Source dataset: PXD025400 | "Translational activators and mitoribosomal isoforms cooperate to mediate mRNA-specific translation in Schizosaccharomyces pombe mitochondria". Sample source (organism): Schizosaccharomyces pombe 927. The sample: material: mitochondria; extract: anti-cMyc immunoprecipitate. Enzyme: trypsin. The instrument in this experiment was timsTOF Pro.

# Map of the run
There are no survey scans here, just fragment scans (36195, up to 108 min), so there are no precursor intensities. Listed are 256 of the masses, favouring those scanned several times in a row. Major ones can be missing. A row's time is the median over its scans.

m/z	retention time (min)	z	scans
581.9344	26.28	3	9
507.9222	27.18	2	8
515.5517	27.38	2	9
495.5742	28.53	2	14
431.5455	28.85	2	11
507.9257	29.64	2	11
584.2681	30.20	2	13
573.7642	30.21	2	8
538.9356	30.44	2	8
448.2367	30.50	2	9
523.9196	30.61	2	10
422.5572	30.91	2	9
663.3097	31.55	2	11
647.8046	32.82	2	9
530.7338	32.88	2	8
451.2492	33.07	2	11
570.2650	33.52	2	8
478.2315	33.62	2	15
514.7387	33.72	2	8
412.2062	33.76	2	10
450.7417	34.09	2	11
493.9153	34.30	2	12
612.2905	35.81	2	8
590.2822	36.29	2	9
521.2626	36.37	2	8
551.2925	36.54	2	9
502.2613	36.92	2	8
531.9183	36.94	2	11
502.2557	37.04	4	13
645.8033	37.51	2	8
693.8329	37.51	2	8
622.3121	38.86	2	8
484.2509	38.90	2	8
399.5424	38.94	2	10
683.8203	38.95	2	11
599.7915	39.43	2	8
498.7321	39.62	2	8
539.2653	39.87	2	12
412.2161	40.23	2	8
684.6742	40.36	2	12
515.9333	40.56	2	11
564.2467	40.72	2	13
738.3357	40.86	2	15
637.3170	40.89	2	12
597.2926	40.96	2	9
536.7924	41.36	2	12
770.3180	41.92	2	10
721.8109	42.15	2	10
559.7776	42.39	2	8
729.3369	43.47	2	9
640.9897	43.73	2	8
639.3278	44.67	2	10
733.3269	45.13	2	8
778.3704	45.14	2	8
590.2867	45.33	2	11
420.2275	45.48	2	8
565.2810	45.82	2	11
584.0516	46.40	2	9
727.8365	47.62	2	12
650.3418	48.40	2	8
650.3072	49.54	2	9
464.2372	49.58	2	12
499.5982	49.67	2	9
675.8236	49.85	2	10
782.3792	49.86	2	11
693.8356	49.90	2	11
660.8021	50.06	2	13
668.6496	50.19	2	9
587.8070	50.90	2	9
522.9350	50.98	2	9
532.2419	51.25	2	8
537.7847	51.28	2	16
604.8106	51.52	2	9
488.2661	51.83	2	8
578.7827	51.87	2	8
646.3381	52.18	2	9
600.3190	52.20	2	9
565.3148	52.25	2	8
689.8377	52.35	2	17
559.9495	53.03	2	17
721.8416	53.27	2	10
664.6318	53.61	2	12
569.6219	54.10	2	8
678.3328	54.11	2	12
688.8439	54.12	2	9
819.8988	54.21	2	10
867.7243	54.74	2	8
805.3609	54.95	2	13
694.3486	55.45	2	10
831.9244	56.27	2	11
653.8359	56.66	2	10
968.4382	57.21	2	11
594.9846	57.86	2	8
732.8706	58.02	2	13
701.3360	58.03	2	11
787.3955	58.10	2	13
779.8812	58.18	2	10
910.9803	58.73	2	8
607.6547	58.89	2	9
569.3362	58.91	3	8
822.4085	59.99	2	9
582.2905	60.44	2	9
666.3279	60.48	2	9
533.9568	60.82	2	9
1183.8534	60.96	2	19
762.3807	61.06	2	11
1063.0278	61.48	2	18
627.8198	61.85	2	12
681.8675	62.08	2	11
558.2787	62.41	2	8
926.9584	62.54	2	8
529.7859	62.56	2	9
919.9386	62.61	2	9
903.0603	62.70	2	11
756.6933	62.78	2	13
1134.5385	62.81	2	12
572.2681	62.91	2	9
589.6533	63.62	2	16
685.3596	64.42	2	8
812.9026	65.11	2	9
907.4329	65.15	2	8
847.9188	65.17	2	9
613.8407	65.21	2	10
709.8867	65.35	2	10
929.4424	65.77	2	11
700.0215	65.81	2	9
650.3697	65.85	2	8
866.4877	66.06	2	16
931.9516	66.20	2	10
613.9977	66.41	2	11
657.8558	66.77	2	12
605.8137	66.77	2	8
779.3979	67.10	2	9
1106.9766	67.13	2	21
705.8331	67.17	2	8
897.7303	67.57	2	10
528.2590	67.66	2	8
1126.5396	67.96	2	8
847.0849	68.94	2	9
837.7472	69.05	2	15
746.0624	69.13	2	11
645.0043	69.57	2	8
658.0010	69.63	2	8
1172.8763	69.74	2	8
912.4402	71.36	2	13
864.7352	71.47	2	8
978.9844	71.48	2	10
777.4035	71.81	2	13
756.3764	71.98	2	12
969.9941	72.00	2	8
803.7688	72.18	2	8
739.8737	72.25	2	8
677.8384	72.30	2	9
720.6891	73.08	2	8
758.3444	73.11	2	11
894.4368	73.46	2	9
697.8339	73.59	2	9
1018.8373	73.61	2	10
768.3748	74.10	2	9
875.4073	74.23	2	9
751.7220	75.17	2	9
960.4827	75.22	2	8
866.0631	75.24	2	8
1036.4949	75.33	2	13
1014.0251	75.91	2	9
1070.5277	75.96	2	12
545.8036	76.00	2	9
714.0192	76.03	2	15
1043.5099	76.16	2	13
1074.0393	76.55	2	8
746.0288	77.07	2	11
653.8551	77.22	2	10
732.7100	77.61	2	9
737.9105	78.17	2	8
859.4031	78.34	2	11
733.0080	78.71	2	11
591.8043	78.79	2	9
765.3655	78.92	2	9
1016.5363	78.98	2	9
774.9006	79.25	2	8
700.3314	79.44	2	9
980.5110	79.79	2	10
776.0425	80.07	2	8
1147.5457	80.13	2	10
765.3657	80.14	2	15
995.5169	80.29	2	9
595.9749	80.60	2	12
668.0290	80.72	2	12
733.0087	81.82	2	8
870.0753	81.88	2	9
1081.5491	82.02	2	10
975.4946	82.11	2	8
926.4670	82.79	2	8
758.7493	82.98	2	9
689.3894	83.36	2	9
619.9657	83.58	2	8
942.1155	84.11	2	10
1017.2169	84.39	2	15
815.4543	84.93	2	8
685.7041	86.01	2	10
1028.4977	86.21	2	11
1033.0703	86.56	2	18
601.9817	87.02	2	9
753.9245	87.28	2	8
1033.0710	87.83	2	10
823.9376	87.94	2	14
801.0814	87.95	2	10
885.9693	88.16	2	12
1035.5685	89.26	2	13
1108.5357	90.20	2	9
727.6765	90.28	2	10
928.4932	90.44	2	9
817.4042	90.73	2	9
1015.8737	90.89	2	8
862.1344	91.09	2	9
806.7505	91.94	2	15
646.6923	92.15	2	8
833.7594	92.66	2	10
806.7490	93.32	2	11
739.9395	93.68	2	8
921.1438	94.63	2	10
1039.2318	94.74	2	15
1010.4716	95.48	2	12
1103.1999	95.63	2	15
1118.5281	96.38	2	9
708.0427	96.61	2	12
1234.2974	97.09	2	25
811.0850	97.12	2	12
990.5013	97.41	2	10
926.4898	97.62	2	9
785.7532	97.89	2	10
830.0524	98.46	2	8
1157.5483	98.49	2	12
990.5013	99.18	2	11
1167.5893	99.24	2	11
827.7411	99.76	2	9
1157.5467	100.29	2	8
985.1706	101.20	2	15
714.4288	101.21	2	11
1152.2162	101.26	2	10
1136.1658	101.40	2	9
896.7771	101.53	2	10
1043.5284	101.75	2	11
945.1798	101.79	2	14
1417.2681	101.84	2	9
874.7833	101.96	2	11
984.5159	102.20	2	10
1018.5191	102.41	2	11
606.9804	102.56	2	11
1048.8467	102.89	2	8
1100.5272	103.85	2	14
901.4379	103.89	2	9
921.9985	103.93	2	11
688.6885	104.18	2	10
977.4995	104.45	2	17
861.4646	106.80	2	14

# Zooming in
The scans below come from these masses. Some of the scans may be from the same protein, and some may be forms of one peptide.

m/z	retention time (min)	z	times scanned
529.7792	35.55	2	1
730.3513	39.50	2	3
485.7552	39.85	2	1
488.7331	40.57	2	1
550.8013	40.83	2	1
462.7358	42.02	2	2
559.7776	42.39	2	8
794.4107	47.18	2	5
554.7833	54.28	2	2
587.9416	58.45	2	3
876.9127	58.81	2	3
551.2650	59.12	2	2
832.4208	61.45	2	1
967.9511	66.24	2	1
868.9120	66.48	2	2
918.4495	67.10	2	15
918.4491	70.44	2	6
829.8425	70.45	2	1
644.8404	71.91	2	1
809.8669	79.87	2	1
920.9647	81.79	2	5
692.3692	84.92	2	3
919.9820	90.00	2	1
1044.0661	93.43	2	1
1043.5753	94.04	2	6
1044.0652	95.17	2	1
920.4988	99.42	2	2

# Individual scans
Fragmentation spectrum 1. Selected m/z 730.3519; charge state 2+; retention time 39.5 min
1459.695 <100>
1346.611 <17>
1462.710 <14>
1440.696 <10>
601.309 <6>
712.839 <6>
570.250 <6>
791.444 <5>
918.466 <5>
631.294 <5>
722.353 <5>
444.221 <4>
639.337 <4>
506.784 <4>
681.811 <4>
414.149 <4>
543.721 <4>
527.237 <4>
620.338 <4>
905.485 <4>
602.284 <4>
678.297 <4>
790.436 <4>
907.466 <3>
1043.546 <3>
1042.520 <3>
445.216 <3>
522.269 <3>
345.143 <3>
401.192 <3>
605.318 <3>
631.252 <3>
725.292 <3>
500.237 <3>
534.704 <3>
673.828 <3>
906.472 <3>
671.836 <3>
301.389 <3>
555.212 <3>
Peak annotations:
620.338 y(6)
790.436 y(8) +GL
905.485 y(9) +D
1042.520 y(10) +H
1346.611 y(13) +SGC(cam)
1459.695 parent
Interpretation: LSGC(cam)HDGLASSISR 90%
Source protein: Probable nucleoporin C890.06 (SPAC890.06, Q9URX8)

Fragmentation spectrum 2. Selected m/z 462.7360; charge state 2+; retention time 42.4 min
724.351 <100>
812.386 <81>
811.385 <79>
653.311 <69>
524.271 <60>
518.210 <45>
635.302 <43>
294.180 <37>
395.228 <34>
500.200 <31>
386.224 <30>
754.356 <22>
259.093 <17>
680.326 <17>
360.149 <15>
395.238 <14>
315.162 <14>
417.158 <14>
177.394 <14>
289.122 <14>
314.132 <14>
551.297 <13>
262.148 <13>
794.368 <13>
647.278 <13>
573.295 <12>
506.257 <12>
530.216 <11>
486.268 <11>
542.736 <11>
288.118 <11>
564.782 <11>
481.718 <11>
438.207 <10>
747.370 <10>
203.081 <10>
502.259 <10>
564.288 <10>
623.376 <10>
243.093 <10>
Peak annotations:
294.180 y(2) +FK
395.228 y(3) +T
524.271 y(4) +E
653.311 y(5) +E
724.351 y(6) +A
811.385 y(7) +S
506.257 y(4)-H2O
635.302 y(5)-H2O
794.368 y(7)-NH3
259.093 int. EE
288.118 int. SAE
417.158 int. SAEE
812.386 y(7) iso1
Interpretation: LSAEETFK 99%
Source protein: SAM50-like protein SPAC17C9.06 (SPAC17C9.06, Q10478)

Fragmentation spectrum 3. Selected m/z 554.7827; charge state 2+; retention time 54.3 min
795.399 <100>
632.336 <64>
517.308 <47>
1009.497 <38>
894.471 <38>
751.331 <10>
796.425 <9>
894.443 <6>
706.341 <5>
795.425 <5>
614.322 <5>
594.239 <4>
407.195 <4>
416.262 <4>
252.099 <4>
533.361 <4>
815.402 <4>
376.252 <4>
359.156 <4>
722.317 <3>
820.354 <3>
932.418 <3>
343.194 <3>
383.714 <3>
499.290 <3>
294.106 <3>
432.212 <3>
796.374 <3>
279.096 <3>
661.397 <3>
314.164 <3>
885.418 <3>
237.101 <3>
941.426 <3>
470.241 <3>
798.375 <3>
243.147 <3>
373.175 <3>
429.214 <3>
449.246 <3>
Peak annotations:
416.262 y(3) +IQR
517.308 y(4) +T
632.336 y(5) +D
795.399 y(6) +Y
894.471 y(7) +V
1009.497 y(8) +D
614.322 y(5)-H2O
279.096 int. YD
Interpretation: VDVYDTIQR 99%
Source protein: Probable nucleoporin C890.06 (SPAC890.06, Q9URX8)

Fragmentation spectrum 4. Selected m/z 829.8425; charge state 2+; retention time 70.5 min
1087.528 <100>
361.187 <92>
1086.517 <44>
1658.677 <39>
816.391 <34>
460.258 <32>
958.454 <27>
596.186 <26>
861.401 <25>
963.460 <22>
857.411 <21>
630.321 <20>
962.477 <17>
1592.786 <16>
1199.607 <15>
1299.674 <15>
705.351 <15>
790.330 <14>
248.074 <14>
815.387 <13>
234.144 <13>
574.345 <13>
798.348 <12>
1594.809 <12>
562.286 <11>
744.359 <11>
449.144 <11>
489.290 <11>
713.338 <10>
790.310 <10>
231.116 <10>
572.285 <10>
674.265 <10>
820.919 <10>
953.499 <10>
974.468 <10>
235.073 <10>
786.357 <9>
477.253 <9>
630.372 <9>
Peak annotations:
234.144 y(2) +SK
815.387 y(7)
962.477 y(8) +F
248.074 b(2) +SC(cam)
449.144 b(4) +SN
596.186 b(5) +M(ox)
Interpretation: SC(cam)SNM(ox)TFGEFFTSK 90%
Source protein: Probable nucleoporin C890.06 (SPAC890.06, Q9URX8)

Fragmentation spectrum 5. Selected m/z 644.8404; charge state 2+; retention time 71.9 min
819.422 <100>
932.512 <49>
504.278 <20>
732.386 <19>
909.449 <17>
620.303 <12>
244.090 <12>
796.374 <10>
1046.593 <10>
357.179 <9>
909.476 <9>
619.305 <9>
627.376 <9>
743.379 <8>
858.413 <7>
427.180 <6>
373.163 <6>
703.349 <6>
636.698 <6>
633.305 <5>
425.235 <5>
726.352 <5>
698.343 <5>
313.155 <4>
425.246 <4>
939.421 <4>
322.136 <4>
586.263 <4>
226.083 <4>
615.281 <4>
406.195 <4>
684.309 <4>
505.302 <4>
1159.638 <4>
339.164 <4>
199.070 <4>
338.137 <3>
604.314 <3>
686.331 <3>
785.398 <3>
Peak annotations:
504.278 y(4)
619.305 y(5) +D
732.386 y(6) +L
819.422 y(7) +S
932.512 y(8) +I
1159.638 y(10) +NL
244.090 b(2) +EN
357.179 b(3) +L
785.398 b(7)
226.083 b(2)-H2O
339.164 b(3)-H2O
Interpretation: ENLISLDSEIR 99%
Source protein: Probable nucleoporin C890.06 (SPAC890.06, Q9URX8)

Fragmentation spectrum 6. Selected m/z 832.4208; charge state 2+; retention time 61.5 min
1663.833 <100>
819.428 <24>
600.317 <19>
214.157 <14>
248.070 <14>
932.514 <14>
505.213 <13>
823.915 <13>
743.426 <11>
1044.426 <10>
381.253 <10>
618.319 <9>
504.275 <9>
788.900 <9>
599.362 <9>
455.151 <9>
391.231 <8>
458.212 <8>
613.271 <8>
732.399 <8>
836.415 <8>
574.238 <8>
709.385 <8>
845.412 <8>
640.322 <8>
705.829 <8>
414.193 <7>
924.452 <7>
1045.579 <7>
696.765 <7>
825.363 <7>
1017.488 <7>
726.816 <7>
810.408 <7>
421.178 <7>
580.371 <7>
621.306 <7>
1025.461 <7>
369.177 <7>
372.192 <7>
Against scan 5, the neutral mass is about 375.16 Da heavier. Recurring here: that scan's y(4), y(6), y(7) and y(8).
Peak annotations:
504.275 y(4)
732.399 y(6) +LD
819.428 y(7) +S
932.514 y(8) +I
1045.579 y(9) +L
788.900 y(13)++
248.070 b(2) +SC(cam)
505.213 b(4) +KE
845.412 b(7) +NLI
458.212 b(8)-NH3++
823.915 parent-NH3++
1663.833 parent
Interpretation: SC(cam)KENLISLDSEIR 99%
Source protein: Probable nucleoporin C890.06 (SPAC890.06, Q9URX8)

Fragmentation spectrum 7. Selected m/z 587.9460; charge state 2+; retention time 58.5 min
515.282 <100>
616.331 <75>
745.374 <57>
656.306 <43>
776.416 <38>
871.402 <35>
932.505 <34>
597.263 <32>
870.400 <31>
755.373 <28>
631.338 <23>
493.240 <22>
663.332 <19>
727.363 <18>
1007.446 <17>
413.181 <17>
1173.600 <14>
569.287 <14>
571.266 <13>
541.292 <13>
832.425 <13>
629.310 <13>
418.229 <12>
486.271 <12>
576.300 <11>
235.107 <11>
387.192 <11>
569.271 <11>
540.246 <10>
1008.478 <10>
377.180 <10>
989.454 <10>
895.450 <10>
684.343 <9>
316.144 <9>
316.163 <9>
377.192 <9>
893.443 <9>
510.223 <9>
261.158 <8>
Peak annotations: no ion series assigned
Interpretation: no confident match

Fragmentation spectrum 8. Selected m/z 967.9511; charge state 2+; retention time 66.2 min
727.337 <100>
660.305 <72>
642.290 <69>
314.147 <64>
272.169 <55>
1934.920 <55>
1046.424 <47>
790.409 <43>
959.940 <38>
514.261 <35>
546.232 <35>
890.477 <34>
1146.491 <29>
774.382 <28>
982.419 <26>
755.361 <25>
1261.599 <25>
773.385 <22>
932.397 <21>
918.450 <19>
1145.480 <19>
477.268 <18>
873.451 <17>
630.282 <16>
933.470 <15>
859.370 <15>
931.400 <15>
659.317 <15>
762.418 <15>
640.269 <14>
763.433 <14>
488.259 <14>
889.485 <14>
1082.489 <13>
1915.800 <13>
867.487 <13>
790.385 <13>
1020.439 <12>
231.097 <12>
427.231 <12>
Peak annotations:
272.169 y(2) +PR
630.282 y(5) +END
727.337 y(6) +P
931.400 y(8) +GM(ox)
1046.424 y(9) +D
1145.480 y(10) +V
314.147 b(3) +NQA
427.231 b(4) +L
514.261 b(5) +S
790.409 b(7) +YL
889.485 b(8) +V
982.419 y(9)-CH4SO
659.317 b(6)-H2O
660.305 b(6)-NH3
773.385 b(7)-NH3
762.418 a(7)
477.268 int. LSYL
Interpretation: NQALSYLVDGM(ox)PENDPR 99%
Source protein: Probable nucleoporin C890.06 (SPAC890.06, Q9URX8)

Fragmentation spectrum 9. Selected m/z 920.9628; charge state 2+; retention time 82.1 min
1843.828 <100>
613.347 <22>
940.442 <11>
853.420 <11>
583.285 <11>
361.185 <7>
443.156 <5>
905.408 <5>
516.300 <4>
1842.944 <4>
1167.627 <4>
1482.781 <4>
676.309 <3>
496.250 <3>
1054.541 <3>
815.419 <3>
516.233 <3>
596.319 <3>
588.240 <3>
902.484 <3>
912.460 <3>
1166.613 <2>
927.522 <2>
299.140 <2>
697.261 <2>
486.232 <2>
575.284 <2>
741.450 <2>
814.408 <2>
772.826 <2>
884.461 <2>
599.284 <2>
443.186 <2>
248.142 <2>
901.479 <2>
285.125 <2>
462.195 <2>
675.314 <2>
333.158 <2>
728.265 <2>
Peak annotations:
496.250 y(4)
583.285 y(5) +S
853.420 y(8) +GNV
940.442 y(9) +S
1166.613 y(11) +LL
814.408 y(16)++
361.185 b(3) +NVF
675.314 b(7)
901.479 b(9) +LL
884.461 b(9)-NH3
912.460 parent-NH3++
333.158 int. FGGA
Interpretation: NVFGGAELLSGNVSYGTR 90%
Source protein: SAM50-like protein SPAC17C9.06 (SPAC17C9.06, Q10478)

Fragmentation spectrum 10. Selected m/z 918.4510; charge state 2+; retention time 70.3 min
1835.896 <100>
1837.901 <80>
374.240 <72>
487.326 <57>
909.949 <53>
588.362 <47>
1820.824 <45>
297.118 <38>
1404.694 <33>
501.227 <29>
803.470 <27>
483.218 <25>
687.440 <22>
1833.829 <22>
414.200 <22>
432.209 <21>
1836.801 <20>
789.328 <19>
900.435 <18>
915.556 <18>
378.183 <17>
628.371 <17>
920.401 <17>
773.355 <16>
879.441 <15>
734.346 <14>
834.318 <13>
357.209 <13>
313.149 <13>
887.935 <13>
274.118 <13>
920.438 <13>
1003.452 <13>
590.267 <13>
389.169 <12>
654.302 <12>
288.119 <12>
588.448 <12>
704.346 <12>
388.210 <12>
Peak annotations:
374.240 y(3) +QVK
487.326 y(4) +I
588.362 y(5) +T
687.440 y(6) +V
915.556 y(8) +LD
1404.694 y(13)
432.209 b(5)
357.209 y(3)-NH3
414.200 b(5)-H2O
501.227 b(6)-H2O
909.949 parent-NH3++
1835.896 parent
Interpretation: ASSSVSGDDDLDVTIQVK 90%
Source protein: SAM50-like protein SPAC17C9.06 (SPAC17C9.06, Q10478)

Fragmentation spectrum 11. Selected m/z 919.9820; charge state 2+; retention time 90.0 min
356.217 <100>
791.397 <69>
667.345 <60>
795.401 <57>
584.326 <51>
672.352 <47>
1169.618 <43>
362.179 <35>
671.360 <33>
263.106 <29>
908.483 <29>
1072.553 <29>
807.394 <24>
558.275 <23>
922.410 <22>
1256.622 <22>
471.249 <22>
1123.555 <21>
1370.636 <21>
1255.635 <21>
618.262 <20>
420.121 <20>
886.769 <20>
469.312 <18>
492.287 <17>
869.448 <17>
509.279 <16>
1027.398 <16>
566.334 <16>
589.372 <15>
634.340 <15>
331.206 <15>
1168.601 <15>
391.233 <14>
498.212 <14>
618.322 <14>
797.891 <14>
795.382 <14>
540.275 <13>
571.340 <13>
Peak annotations:
667.345 y(5)
795.401 y(6) +Q
908.483 y(7) +I
1168.601 y(9) +PY
1255.635 y(10) +S
1370.636 y(11) +D
356.217 b(3) +LIE
584.326 b(5) +ID
671.360 b(6) +S
797.891 y(13)-H2O++
Interpretation: LIEIDSPYIQSYLER 99%
Source protein: Probable nucleoporin C890.06 (SPAC890.06, Q9URX8)

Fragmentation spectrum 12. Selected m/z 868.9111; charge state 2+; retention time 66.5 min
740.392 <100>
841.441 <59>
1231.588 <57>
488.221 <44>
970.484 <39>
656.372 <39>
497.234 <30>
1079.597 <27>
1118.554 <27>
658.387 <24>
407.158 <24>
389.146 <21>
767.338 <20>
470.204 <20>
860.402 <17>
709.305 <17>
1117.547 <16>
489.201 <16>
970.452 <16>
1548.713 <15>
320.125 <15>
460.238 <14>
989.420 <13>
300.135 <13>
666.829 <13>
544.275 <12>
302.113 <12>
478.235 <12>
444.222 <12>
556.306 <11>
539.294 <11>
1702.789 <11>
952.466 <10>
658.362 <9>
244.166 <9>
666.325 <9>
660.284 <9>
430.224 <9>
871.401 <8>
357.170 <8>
Peak annotations:
244.166 y(2) +PK
430.224 y(4) +AD
544.275 y(5) +N
740.392 y(7) +PV
841.441 y(8) +T
970.484 y(9) +E
1117.547 y(10) +F
1231.588 y(11) +N
1548.713 y(14) +MSV
320.125 b(3) +STM
407.158 b(4) +S
767.338 b(7) +VNF
952.466 y(9)-H2O
302.113 b(3)-H2O
389.146 b(4)-H2O
488.221 b(5)-H2O
860.402 parent-NH3++
497.234 int. PVNAD
Interpretation: STMSVNFETPVNADPK 99%
Source protein: SAM50-like protein SPAC17C9.06 (SPAC17C9.06, Q10478)

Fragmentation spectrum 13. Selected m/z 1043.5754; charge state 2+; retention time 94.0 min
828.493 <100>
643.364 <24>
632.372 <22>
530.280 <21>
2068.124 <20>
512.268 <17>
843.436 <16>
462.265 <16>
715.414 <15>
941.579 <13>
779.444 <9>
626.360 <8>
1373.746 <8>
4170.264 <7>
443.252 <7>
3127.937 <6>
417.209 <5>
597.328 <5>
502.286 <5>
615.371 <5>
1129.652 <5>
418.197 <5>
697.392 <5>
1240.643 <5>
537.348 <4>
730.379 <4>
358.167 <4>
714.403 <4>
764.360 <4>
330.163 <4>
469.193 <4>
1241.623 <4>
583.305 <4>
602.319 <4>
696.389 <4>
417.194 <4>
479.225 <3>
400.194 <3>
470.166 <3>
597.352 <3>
Peak annotations:
462.265 y(4)
632.372 y(6) +GI
828.493 y(8) +PV
941.579 y(9) +L
1129.652 y(11) +ST
417.194 b(4)
530.280 b(5) +I
643.364 b(6) +L
714.403 b(7) +A
843.436 b(8) +E
512.268 b(5)-H2O
696.389 b(7)-H2O
1240.643 b(12)-H2O
1241.623 b(12)-NH3
502.286 a(5)
615.371 a(6)
330.163 int. LSE
443.252 int. LSEI
Interpretation: SLSEILAENSTLPVGISSIR 98%
Source protein: SAM50-like protein SPAC17C9.06 (SPAC17C9.06, Q10478)

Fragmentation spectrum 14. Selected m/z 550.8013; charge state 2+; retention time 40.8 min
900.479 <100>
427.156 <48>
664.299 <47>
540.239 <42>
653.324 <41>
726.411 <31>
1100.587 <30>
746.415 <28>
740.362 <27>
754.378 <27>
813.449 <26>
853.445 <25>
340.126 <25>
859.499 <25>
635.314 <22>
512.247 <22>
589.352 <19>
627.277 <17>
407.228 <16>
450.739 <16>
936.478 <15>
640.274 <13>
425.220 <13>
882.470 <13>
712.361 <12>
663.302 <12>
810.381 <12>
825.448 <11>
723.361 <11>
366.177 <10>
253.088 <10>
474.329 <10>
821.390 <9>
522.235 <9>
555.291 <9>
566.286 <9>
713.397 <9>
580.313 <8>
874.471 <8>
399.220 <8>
Peak annotations:
474.329 y(4)
589.352 y(5) +D
726.411 y(6) +H
813.449 y(7) +S
407.228 y(7)++
900.479 y(8) +S
450.739 y(8)++
512.247 b(5)
627.277 b(6) +D
740.362 b(7) +L
853.445 b(8) +L
882.470 y(8)-H2O
936.478 b(9)-H2O
712.361 a(7)
825.448 a(8)
340.126 int. SHD
366.177 int. HDL
427.156 int. SSHD
Interpretation: SISSHDLLTK 99%
Source protein: SAM50-like protein SPAC17C9.06 (SPAC17C9.06, Q10478)

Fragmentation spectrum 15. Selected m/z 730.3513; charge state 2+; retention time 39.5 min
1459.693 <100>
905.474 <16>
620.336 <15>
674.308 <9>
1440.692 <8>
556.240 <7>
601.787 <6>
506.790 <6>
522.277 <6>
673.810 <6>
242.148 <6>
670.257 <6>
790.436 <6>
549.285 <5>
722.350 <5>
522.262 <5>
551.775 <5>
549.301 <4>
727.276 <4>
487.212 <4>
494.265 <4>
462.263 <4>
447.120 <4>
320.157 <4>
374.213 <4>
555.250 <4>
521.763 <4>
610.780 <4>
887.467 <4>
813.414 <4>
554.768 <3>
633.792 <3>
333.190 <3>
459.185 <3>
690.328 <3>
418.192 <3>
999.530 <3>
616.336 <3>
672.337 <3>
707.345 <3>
The same precursor as scan 1 and at about the same time. The peaks in common include that scan's y(6), y(8) and y(9).
Peak annotations:
462.263 y(4)
549.301 y(5) +S
620.336 y(6) +A
790.436 y(8) +GL
905.474 y(9) +D
521.763 y(10)++ +H
601.787 y(11)++ +C(cam)
673.810 y(13)++ +SG
670.257 b(6)
727.276 b(7) +G
887.467 y(9)-H2O
1459.693 parent
242.148 int. GLA
522.262 y(10)++ iso1
674.308 y(13)++ iso1
Interpretation: LSGC(cam)HDGLASSISR 99%
Source protein: Probable nucleoporin C890.06 (SPAC890.06, Q9URX8)

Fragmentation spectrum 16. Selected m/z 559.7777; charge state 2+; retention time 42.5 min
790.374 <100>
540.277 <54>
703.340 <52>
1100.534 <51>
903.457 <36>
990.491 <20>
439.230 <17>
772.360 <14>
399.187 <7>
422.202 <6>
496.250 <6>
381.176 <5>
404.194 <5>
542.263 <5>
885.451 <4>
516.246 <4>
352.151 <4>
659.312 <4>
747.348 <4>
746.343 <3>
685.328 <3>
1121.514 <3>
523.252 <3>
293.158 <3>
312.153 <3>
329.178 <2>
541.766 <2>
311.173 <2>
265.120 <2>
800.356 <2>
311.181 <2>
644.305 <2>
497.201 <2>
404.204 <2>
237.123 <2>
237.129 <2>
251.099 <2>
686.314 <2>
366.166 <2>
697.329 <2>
Peak annotations:
439.230 y(3) +YTR
540.277 y(4) +T
703.340 y(5) +Y
790.374 y(6) +S
903.457 y(7) +L
990.491 y(8) +S
329.178 b(3) +QSL
422.202 y(3)-NH3
523.252 y(4)-NH3
685.328 y(5)-H2O
686.314 y(5)-NH3
772.360 y(6)-H2O
885.451 y(7)-H2O
311.173 b(3)-H2O
312.153 b(3)-NH3
399.187 b(4)-NH3
237.123 int. YT-CO
265.120 int. YT
352.151 int. SYT
366.166 int. TYT
Interpretation: QSLSYTYTR 99%
Source protein: SAM50-like protein SPAC17C9.06 (SPAC17C9.06, Q10478)

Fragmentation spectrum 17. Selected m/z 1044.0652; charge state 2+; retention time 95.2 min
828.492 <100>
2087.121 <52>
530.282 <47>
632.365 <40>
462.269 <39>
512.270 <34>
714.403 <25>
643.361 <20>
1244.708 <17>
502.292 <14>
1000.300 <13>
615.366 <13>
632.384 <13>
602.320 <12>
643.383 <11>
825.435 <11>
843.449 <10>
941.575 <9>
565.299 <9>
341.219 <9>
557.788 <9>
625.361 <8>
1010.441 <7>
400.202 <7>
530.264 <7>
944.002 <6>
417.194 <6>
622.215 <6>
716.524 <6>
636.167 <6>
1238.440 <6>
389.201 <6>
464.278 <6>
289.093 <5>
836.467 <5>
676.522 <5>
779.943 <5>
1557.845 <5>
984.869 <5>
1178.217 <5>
Compared with scan 13, the neutral mass is about 0.98 Da heavier. The peaks in common include scan 13's b(5), b(6), b(7), b(8), y(4), y(6), y(8) and y(9).
Peak annotations:
462.269 y(4)
632.365 y(6) +GI
828.492 y(8) +PV
941.575 y(9) +L
1244.708 y(12) +N(deam)ST
1557.845 y(15) +LAE
944.002 y(18)++ +SEI
417.194 b(4)
530.282 b(5) +I
643.361 b(6) +L
714.403 b(7) +A
843.449 b(8) +E
512.270 b(5)-H2O
625.361 b(6)-H2O
825.435 b(8)-H2O
389.201 a(4)
615.366 a(6)
2087.121 parent
Interpretation: SLSEILAEN(deam)STLPVGISSIR 95%
Source protein: SAM50-like protein SPAC17C9.06 (SPAC17C9.06, Q10478)

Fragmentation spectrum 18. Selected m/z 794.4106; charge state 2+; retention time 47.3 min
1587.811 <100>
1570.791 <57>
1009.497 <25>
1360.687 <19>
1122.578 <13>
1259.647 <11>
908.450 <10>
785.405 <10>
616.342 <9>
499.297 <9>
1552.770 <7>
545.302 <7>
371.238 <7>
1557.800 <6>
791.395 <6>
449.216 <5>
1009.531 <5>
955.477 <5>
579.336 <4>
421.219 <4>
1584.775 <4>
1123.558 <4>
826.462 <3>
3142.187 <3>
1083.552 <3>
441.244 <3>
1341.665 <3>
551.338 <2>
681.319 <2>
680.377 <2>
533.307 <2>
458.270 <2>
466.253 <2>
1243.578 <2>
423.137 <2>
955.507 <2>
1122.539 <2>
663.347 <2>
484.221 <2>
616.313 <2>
Peak annotations:
458.270 y(4)
545.302 y(5) +S
616.342 y(6) +A
908.450 y(8) +EY
1009.497 y(9) +T
1122.578 y(10) +L
1259.647 y(11) +H
1360.687 y(12) +T
579.336 b(5)
680.377 b(6) +T
441.244 y(4)-NH3
449.216 b(4)-NH3
663.347 b(6)-NH3
791.395 b(7)-H2O
785.405 parent-H2O++
1587.811 parent
Interpretation: QVTHLTEYASPSVR 99%
Source protein: SAM50-like protein SPAC17C9.06 (SPAC17C9.06, Q10478)

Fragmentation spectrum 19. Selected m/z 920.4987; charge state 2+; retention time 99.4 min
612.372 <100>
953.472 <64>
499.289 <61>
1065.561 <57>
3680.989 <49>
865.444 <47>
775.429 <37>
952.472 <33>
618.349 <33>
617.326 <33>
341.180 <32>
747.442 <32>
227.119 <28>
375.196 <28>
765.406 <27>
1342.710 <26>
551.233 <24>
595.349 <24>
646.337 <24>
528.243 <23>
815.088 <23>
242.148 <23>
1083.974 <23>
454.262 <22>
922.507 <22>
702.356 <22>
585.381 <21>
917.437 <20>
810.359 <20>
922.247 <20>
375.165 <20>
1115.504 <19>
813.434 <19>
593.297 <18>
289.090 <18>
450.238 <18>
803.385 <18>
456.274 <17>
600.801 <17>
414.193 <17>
Peak annotations:
375.196 y(3) +NNK
617.326 y(5) +LE
865.444 y(7) +TF
952.472 y(8) +S
1065.561 y(9) +L
242.148 b(2) +IQ
499.289 b(5) +SGL
612.372 b(6) +L
775.429 b(7) +Y
595.349 b(6)-NH3
747.442 a(7)
Interpretation: IQSGLLYLSTFLENNK 99%
Source protein: Probable nucleoporin C890.06 (SPAC890.06, Q9URX8)

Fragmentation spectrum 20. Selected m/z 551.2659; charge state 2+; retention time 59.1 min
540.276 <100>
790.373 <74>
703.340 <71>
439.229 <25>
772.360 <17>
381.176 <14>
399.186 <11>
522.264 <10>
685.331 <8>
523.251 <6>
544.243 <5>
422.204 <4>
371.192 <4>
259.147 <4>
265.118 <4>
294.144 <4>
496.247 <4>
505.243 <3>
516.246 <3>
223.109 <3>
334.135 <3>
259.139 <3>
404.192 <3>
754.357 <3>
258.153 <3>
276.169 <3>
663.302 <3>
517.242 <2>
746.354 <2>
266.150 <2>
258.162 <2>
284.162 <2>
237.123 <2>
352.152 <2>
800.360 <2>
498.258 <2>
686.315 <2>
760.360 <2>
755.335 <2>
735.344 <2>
Relative to scan 16, the neutral mass is about 17.02 Da lighter. Recurring here: that scan's y(3), y(4), y(5) and y(6).
Peak annotations:
276.169 y(2) +TR
439.229 y(3) +Y
540.276 y(4) +T
703.340 y(5) +Y
790.373 y(6) +S
399.186 b(4)
663.302 b(6) +YT
258.153 y(2)-H2O
259.139 y(2)-NH3
422.204 y(3)-NH3
522.264 y(4)-H2O
523.251 y(4)-NH3
685.331 y(5)-H2O
686.315 y(5)-NH3
772.360 y(6)-H2O
294.144 b(3)-H2O
381.176 b(4)-H2O
544.243 b(5)-H2O
284.162 a(3)
371.192 a(4)
237.123 int. YT-CO
265.118 int. YT
352.152 int. SYT
Interpretation: (pyro)-QSLSYTYTR 99%
Source protein: SAM50-like protein SPAC17C9.06 (SPAC17C9.06, Q10478)

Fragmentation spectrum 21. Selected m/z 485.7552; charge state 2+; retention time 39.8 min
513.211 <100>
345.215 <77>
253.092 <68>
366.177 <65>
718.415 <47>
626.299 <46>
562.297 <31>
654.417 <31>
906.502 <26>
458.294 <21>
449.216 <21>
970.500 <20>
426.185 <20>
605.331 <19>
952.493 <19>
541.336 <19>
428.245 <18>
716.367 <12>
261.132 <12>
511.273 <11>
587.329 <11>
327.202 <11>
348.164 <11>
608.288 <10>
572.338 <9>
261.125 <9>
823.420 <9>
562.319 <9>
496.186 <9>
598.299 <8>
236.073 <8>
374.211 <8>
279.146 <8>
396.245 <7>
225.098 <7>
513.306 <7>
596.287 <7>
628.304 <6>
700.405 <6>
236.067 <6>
Peak annotations:
345.215 y(3) +PTK
458.294 y(4) +I
605.331 y(5) +M(ox)
718.415 y(6) +L
428.245 y(7)++ +H
253.092 b(2) +DH
366.177 b(3) +L
513.211 b(4) +M(ox)
626.299 b(5) +I
327.202 y(3)-H2O
541.336 y(5)-CH4SO
654.417 y(6)-CH4SO
700.405 y(6)-H2O
348.164 b(3)-H2O
449.216 b(4)-CH4SO
562.297 b(5)-CH4SO
608.288 b(5)-H2O
225.098 a(2)
598.299 a(5)
970.500 parent
261.125 int. LM(ox)
374.211 int. LM(ox)I
Interpretation: DHLM(ox)IPTK 99%
Source protein: SAM50-like protein SPAC17C9.06 (SPAC17C9.06, Q10478)

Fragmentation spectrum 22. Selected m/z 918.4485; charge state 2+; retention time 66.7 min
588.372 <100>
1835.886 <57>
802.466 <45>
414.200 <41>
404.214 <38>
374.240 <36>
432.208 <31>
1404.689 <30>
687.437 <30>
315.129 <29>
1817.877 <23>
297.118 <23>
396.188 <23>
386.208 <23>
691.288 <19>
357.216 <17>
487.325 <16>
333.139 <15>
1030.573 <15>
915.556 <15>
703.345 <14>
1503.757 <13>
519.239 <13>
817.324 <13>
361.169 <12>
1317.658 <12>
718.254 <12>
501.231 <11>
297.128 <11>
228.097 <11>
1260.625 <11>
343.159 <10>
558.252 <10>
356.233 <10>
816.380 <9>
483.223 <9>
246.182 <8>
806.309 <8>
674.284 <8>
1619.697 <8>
The same precursor as scan 10, but 4 min earlier. The peaks in common include scan 10's b(5), y(3), y(4), y(5), y(6), y(8) and y(13).
Peak annotations:
246.182 y(2) +VK
374.240 y(3) +Q
487.325 y(4) +I
588.372 y(5) +T
687.437 y(6) +V
802.466 y(7) +D
915.556 y(8) +L
1030.573 y(9) +D
1260.625 y(11) +DD
1317.658 y(12) +G
1404.689 y(13) +S
1503.757 y(14) +V
333.139 b(4)
432.208 b(5) +V
519.239 b(6) +S
691.288 b(8) +GD
806.309 b(9) +D
357.216 y(3)-NH3
228.097 b(3)-H2O
315.129 b(4)-H2O
414.200 b(5)-H2O
501.231 b(6)-H2O
558.252 b(7)-H2O
404.214 a(5)
1835.886 parent
361.169 int. SSSV
Interpretation: ASSSVSGDDDLDVTIQVK 99%
Source protein: SAM50-like protein SPAC17C9.06 (SPAC17C9.06, Q10478)

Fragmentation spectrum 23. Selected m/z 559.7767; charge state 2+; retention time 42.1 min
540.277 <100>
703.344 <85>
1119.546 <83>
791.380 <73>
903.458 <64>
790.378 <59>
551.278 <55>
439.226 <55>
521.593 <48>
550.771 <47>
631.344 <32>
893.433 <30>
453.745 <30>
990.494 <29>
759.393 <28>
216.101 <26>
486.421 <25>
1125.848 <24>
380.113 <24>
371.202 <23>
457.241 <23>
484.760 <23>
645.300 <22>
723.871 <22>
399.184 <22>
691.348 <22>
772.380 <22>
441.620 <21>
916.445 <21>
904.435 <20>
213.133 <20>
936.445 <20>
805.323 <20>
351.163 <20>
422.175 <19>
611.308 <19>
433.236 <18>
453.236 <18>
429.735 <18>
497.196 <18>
The same precursor as scan 16 and at about the same time. Recurring here: that scan's y(3), y(4), y(5), y(6), y(7) and y(8).
Peak annotations:
439.226 y(3) +YTR
540.277 y(4) +T
703.344 y(5) +Y
790.378 y(6) +S
903.458 y(7) +L
990.494 y(8) +S
216.101 b(2) +QS
399.184 b(4)-NH3
550.771 parent-H2O++
551.278 parent-H2O++ iso1
Interpretation: QSLSYTYTR 99%
Source protein: SAM50-like protein SPAC17C9.06 (SPAC17C9.06, Q10478)

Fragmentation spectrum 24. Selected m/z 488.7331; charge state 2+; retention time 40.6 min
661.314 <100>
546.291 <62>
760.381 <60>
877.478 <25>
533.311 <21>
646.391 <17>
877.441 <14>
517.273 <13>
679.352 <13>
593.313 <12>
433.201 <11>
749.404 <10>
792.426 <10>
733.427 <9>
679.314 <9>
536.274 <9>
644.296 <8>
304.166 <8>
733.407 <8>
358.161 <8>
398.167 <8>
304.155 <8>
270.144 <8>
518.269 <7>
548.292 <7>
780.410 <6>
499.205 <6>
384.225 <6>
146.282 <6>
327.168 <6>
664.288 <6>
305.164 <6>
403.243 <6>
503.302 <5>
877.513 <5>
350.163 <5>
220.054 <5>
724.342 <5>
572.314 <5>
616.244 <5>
Peak annotations:
304.166 y(2) +ER
433.201 y(3) +E
546.291 y(4) +I
661.314 y(5) +D
760.381 y(6) +V
644.296 y(5)-NH3
358.161 int. DIE
Interpretation: DTVDIEER 99%
Source protein: Probable nucleoporin C890.06 (SPAC890.06, Q9URX8)

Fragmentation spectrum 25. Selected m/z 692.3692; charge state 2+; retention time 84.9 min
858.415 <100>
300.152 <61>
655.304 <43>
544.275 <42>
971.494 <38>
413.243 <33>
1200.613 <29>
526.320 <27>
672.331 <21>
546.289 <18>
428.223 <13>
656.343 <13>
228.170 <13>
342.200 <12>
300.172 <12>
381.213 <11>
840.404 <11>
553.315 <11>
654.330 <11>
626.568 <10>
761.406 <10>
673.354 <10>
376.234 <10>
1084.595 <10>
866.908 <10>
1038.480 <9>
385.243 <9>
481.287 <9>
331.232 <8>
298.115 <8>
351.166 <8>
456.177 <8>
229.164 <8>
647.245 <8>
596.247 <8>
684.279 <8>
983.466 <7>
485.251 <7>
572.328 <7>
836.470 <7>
Peak annotations:
381.213 y(3) +YAK
544.275 y(4) +Y
672.331 y(5) +Q
858.415 y(6) +W
971.494 y(7) +L
1084.595 y(8) +L
300.152 b(3) +IAD
413.243 b(4) +L
526.320 b(5) +L
655.304 y(5)-NH3
385.243 a(4)
300.172 int. LW
342.200 int. DLL
Interpretation: IADLLWQYYAK 99%
Source protein: Probable nucleoporin C890.06 (SPAC890.06, Q9URX8)

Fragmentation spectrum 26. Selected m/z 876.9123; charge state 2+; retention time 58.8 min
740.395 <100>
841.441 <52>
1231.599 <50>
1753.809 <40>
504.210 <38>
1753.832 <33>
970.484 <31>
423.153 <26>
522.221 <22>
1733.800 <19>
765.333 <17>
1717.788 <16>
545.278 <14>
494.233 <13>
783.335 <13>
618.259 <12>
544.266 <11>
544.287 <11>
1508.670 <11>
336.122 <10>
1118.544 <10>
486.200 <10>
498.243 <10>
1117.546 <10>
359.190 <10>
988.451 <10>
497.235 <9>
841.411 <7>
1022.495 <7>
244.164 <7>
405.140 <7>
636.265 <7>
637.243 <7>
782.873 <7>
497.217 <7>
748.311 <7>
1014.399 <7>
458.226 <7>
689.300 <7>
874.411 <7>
Against scan 12, this peptide measures about 16.00 Da heavier. Recurring here: scan 12's y(2), y(5), y(7), y(8), y(9), y(10) and y(11). Shifted by that mass: that scan's b(3) to 336.122, b(4) to 423.153, b(7) to 783.335.
Peak annotations:
244.164 y(2) +PK
359.190 y(3) +D
544.266 y(5) +NA
740.395 y(7) +PV
841.441 y(8) +T
970.484 y(9) +E
1117.546 y(10) +F
1231.599 y(11) +N
782.873 y(14)++ +M(ox)SV
336.122 b(3) +STM(ox)
423.153 b(4) +S
522.221 b(5) +V
636.265 b(6) +N
783.335 b(7) +F
405.140 b(4)-H2O
458.226 b(5)-CH4SO
504.210 b(5)-H2O
618.259 b(6)-H2O
765.333 b(7)-H2O
497.235 int. PVNAD
1118.544 y(10) iso1
Interpretation: STM(ox)SVNFETPVNADPK 99%
Source protein: SAM50-like protein SPAC17C9.06 (SPAC17C9.06, Q10478)

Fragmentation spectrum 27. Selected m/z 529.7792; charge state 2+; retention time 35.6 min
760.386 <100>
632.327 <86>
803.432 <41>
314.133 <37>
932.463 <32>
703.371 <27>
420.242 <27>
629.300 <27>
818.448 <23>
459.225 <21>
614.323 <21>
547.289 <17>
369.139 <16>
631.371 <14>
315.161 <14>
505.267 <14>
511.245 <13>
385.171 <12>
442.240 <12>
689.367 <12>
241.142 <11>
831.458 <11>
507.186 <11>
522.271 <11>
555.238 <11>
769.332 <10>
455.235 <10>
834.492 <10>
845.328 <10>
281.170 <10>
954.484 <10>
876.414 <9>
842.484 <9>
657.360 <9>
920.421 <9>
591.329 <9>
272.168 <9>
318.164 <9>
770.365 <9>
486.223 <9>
Peak annotations:
420.242 y(4)
632.327 y(6) +PD
703.371 y(7) +A
760.386 y(8) +G
614.323 y(6)-H2O
314.133 int. PDT
385.171 int. APDT
486.223 int. PDTAT
Interpretation: NALGAPDTATK 90%
Source protein: Probable nucleoporin C890.06 (SPAC890.06, Q9URX8)

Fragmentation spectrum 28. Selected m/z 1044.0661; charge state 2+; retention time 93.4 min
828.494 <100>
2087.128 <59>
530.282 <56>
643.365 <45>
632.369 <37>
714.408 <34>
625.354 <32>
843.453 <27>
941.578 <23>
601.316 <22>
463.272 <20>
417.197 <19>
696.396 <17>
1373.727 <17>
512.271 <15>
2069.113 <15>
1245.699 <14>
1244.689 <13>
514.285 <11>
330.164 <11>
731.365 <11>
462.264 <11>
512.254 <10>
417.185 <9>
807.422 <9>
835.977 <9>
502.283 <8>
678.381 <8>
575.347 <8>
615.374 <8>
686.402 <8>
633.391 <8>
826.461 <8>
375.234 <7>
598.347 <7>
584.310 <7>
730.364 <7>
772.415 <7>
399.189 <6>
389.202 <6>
The same precursor as scan 17, but 2 min earlier. Recurring here: that scan's b(6), b(7), b(8), y(4), y(6), y(8), y(9) and y(12).
Peak annotations:
375.234 y(3) +SIR
462.264 y(4) +S
575.347 y(5) +I
632.369 y(6) +G
828.494 y(8) +PV
941.578 y(9) +L
1244.689 y(12) +N(deam)ST
1373.727 y(13) +E
835.977 y(16)++ +ILA
417.197 b(4)
530.282 b(5) +I
643.365 b(6) +L
714.408 b(7) +A
843.453 b(8) +E
399.189 b(4)-H2O
512.271 b(5)-H2O
625.354 b(6)-H2O
696.396 b(7)-H2O
389.202 a(4)
502.283 a(5)
615.374 a(6)
2087.128 parent
330.164 int. LSE
1245.699 y(12) iso1
Interpretation: SLSEILAEN(deam)STLPVGISSIR 90%
Source protein: SAM50-like protein SPAC17C9.06 (SPAC17C9.06, Q10478)

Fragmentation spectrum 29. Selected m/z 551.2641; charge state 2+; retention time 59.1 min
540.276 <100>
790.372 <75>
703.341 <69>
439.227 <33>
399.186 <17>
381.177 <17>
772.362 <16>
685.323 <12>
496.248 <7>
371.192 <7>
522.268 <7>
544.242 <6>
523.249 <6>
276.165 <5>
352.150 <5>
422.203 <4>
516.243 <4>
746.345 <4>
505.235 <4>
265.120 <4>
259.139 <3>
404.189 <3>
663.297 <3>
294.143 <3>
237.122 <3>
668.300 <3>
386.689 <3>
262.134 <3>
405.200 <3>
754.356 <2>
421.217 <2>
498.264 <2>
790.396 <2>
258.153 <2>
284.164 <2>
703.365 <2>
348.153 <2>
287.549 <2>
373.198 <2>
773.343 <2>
The same precursor as scan 20 and at about the same time. Shared peaks include scan 20's b(4), b(6), y(2), y(3), y(4), y(5) and y(6).
Peak annotations:
276.165 y(2) +TR
439.227 y(3) +Y
540.276 y(4) +T
703.341 y(5) +Y
790.372 y(6) +S
399.186 b(4)
663.297 b(6) +YT
258.153 y(2)-H2O
259.139 y(2)-NH3
421.217 y(3)-H2O
422.203 y(3)-NH3
522.268 y(4)-H2O
523.249 y(4)-NH3
685.323 y(5)-H2O
772.362 y(6)-H2O
773.343 y(6)-NH3
386.689 y(6)-H2O++
294.143 b(3)-H2O
381.177 b(4)-H2O
544.242 b(5)-H2O
284.164 a(3)
371.192 a(4)
237.122 int. YT-CO
265.120 int. YT
352.150 int. SYT
Interpretation: (pyro)-QSLSYTYTR 99%
Source protein: SAM50-like protein SPAC17C9.06 (SPAC17C9.06, Q10478)

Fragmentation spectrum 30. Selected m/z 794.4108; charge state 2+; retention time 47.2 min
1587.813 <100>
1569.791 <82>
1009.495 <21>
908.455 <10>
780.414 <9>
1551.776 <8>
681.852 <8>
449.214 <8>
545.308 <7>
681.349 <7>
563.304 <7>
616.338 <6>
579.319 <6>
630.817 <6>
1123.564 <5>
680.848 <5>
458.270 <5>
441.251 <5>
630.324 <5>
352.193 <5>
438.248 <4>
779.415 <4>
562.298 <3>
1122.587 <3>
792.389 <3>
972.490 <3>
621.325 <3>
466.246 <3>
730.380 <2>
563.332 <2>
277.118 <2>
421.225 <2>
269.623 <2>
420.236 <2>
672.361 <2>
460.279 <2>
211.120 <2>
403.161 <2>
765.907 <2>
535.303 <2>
The same precursor as scan 18 and at about the same time. The peaks in common include that scan's y(4), y(5), y(6), y(8), y(9) and y(10).
Peak annotations:
458.270 y(4)
545.308 y(5) +S
616.338 y(6) +A
779.415 y(7) +Y
908.455 y(8) +E
1009.495 y(9) +T
1122.587 y(10) +L
630.324 y(11)++ +H
680.848 y(12)++ +T
730.380 y(13)++ +V
466.246 b(4)
579.319 b(5) +L
972.490 b(8) +TEY
441.251 y(4)-NH3
621.325 y(11)-H2O++
449.214 b(4)-NH3
562.298 b(5)-NH3
792.389 b(7)-NH3
438.248 a(4)
1587.813 parent
681.349 y(12)++ iso1
681.852 y(12)++ iso2
Interpretation: QVTHLTEYASPSVR 99%
Source protein: SAM50-like protein SPAC17C9.06 (SPAC17C9.06, Q10478)

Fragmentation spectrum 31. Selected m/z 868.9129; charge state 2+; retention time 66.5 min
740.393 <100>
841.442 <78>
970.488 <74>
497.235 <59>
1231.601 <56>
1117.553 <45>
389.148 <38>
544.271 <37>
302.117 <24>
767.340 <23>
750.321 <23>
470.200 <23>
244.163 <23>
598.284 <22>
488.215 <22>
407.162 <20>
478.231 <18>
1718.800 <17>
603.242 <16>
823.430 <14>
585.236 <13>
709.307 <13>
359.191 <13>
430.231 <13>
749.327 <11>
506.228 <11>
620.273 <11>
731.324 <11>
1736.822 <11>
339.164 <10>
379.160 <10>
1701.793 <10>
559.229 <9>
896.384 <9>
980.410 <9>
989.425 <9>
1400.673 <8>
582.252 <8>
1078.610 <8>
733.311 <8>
The same precursor as scan 12 and at about the same time. Shared peaks include scan 12's y(2), y(4), y(5), y(7), y(8), y(9), y(10) and y(11).
Peak annotations:
244.163 y(2) +PK
359.191 y(3) +D
430.231 y(4) +A
544.271 y(5) +N
740.393 y(7) +PV
841.442 y(8) +T
970.488 y(9) +E
1117.553 y(10) +F
1231.601 y(11) +N
407.162 b(4)
506.228 b(5) +V
620.273 b(6) +N
767.340 b(7) +F
896.384 b(8) +E
823.430 y(8)-H2O
1400.673 y(13)-NH3
302.117 b(3)-H2O
389.148 b(4)-H2O
488.215 b(5)-H2O
603.242 b(6)-NH3
749.327 b(7)-H2O
750.321 b(7)-NH3
980.410 b(9)-NH3
478.231 a(5)
1736.822 parent
497.235 int. PVNAD
Interpretation: STMSVNFETPVNADPK 99%
Source protein: SAM50-like protein SPAC17C9.06 (SPAC17C9.06, Q10478)

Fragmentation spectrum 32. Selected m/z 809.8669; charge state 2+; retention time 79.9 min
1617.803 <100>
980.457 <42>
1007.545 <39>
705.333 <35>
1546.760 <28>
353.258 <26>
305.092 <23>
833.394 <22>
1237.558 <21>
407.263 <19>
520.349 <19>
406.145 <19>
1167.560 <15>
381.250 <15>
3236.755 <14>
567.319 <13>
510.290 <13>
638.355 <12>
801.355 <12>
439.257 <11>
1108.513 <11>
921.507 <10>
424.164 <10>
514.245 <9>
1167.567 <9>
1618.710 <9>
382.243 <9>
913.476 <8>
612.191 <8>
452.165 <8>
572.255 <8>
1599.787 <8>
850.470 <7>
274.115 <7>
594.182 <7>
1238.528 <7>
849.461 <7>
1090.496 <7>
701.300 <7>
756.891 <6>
Peak annotations:
407.263 y(3) +IFK
520.349 y(4) +L
849.461 y(7) +DDV
1007.545 y(9) +SA
1167.567 y(10) +C(cam)
305.092 b(3) +C(cam)GS
452.165 b(4) +F
612.191 b(5) +C(cam)
594.182 b(5)-H2O
424.164 a(4)
801.355 parent-NH3++
Interpretation: C(cam)GSFC(cam)SADDVLIFK 90%
Source protein: Probable nucleoporin C890.06 (SPAC890.06, Q9URX8)
Probable co-eluting peptide: APLVEQFQGAWSER, 2+, precursor 809.40. Ions: b(4) 381.250, b(5) 510.290, b(6) 638.355, y(6) 705.333, y(7) 833.394, b(8) 913.476, y(8) 980.457, y(9) 1108.513, y(10) 1237.558, y(13) 1546.760

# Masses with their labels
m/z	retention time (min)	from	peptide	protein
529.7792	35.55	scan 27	NALGAPDTATK	SPAC890.06
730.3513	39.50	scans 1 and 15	LSGC(cam)HDGLASSISR	SPAC890.06
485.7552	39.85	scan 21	DHLM(ox)IPTK	SPAC17C9.06
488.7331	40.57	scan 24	DTVDIEER	SPAC890.06
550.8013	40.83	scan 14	SISSHDLLTK	SPAC17C9.06
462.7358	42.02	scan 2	LSAEETFK	SPAC17C9.06
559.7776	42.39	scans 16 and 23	QSLSYTYTR	SPAC17C9.06
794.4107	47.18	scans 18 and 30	QVTHLTEYASPSVR	SPAC17C9.06
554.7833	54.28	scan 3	VDVYDTIQR	SPAC890.06
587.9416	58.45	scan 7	unknown	-
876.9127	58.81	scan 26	STM(ox)SVNFETPVNADPK	SPAC17C9.06
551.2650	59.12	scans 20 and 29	(pyro)-QSLSYTYTR	SPAC17C9.06
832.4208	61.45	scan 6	SC(cam)KENLISLDSEIR	SPAC890.06
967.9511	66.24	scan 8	NQALSYLVDGM(ox)PENDPR	SPAC890.06
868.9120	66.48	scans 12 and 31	STMSVNFETPVNADPK	SPAC17C9.06
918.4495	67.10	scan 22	ASSSVSGDDDLDVTIQVK	SPAC17C9.06
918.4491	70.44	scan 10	ASSSVSGDDDLDVTIQVK	SPAC17C9.06
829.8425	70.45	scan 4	SC(cam)SNM(ox)TFGEFFTSK	SPAC890.06
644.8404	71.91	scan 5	ENLISLDSEIR	SPAC890.06
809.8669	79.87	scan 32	C(cam)GSFC(cam)SADDVLIFK	SPAC890.06
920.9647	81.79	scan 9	NVFGGAELLSGNVSYGTR	SPAC17C9.06
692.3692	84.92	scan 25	IADLLWQYYAK	SPAC890.06
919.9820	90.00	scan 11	LIEIDSPYIQSYLER	SPAC890.06
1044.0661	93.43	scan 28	SLSEILAEN(deam)STLPVGISSIR	SPAC17C9.06
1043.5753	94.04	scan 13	SLSEILAENSTLPVGISSIR	SPAC17C9.06
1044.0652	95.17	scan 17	SLSEILAEN(deam)STLPVGISSIR	SPAC17C9.06
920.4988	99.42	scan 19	IQSGLLYLSTFLENNK	SPAC890.06

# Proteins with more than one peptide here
- Scans 1, 3, 4, 5, 6, 8, 11, 15, 19, 24, 25, 27 and 32: 12 peptides of Probable nucleoporin C890.06 (SPAC890.06, Q9URX8). These scans cover residues 625-638, 673-688, 761-774, 809-822, 832-839, 893-909, 943-951, 974-988, 996-1006 and 1288-1312 of its 1315 residues.
- Scans 2, 9, 10, 12, 13, 14, 16, 17, 18, 20, 21, 22, 23, 26, 28, 29, 30 and 31: 9 peptides of SAM50-like protein SPAC17C9.06 (SPAC17C9.06, Q10478). These scans cover residues 23-50, 111-128, 156-173, 176-191, 207-216, 242-255, 264-272 and 276-283 of its 475 residues.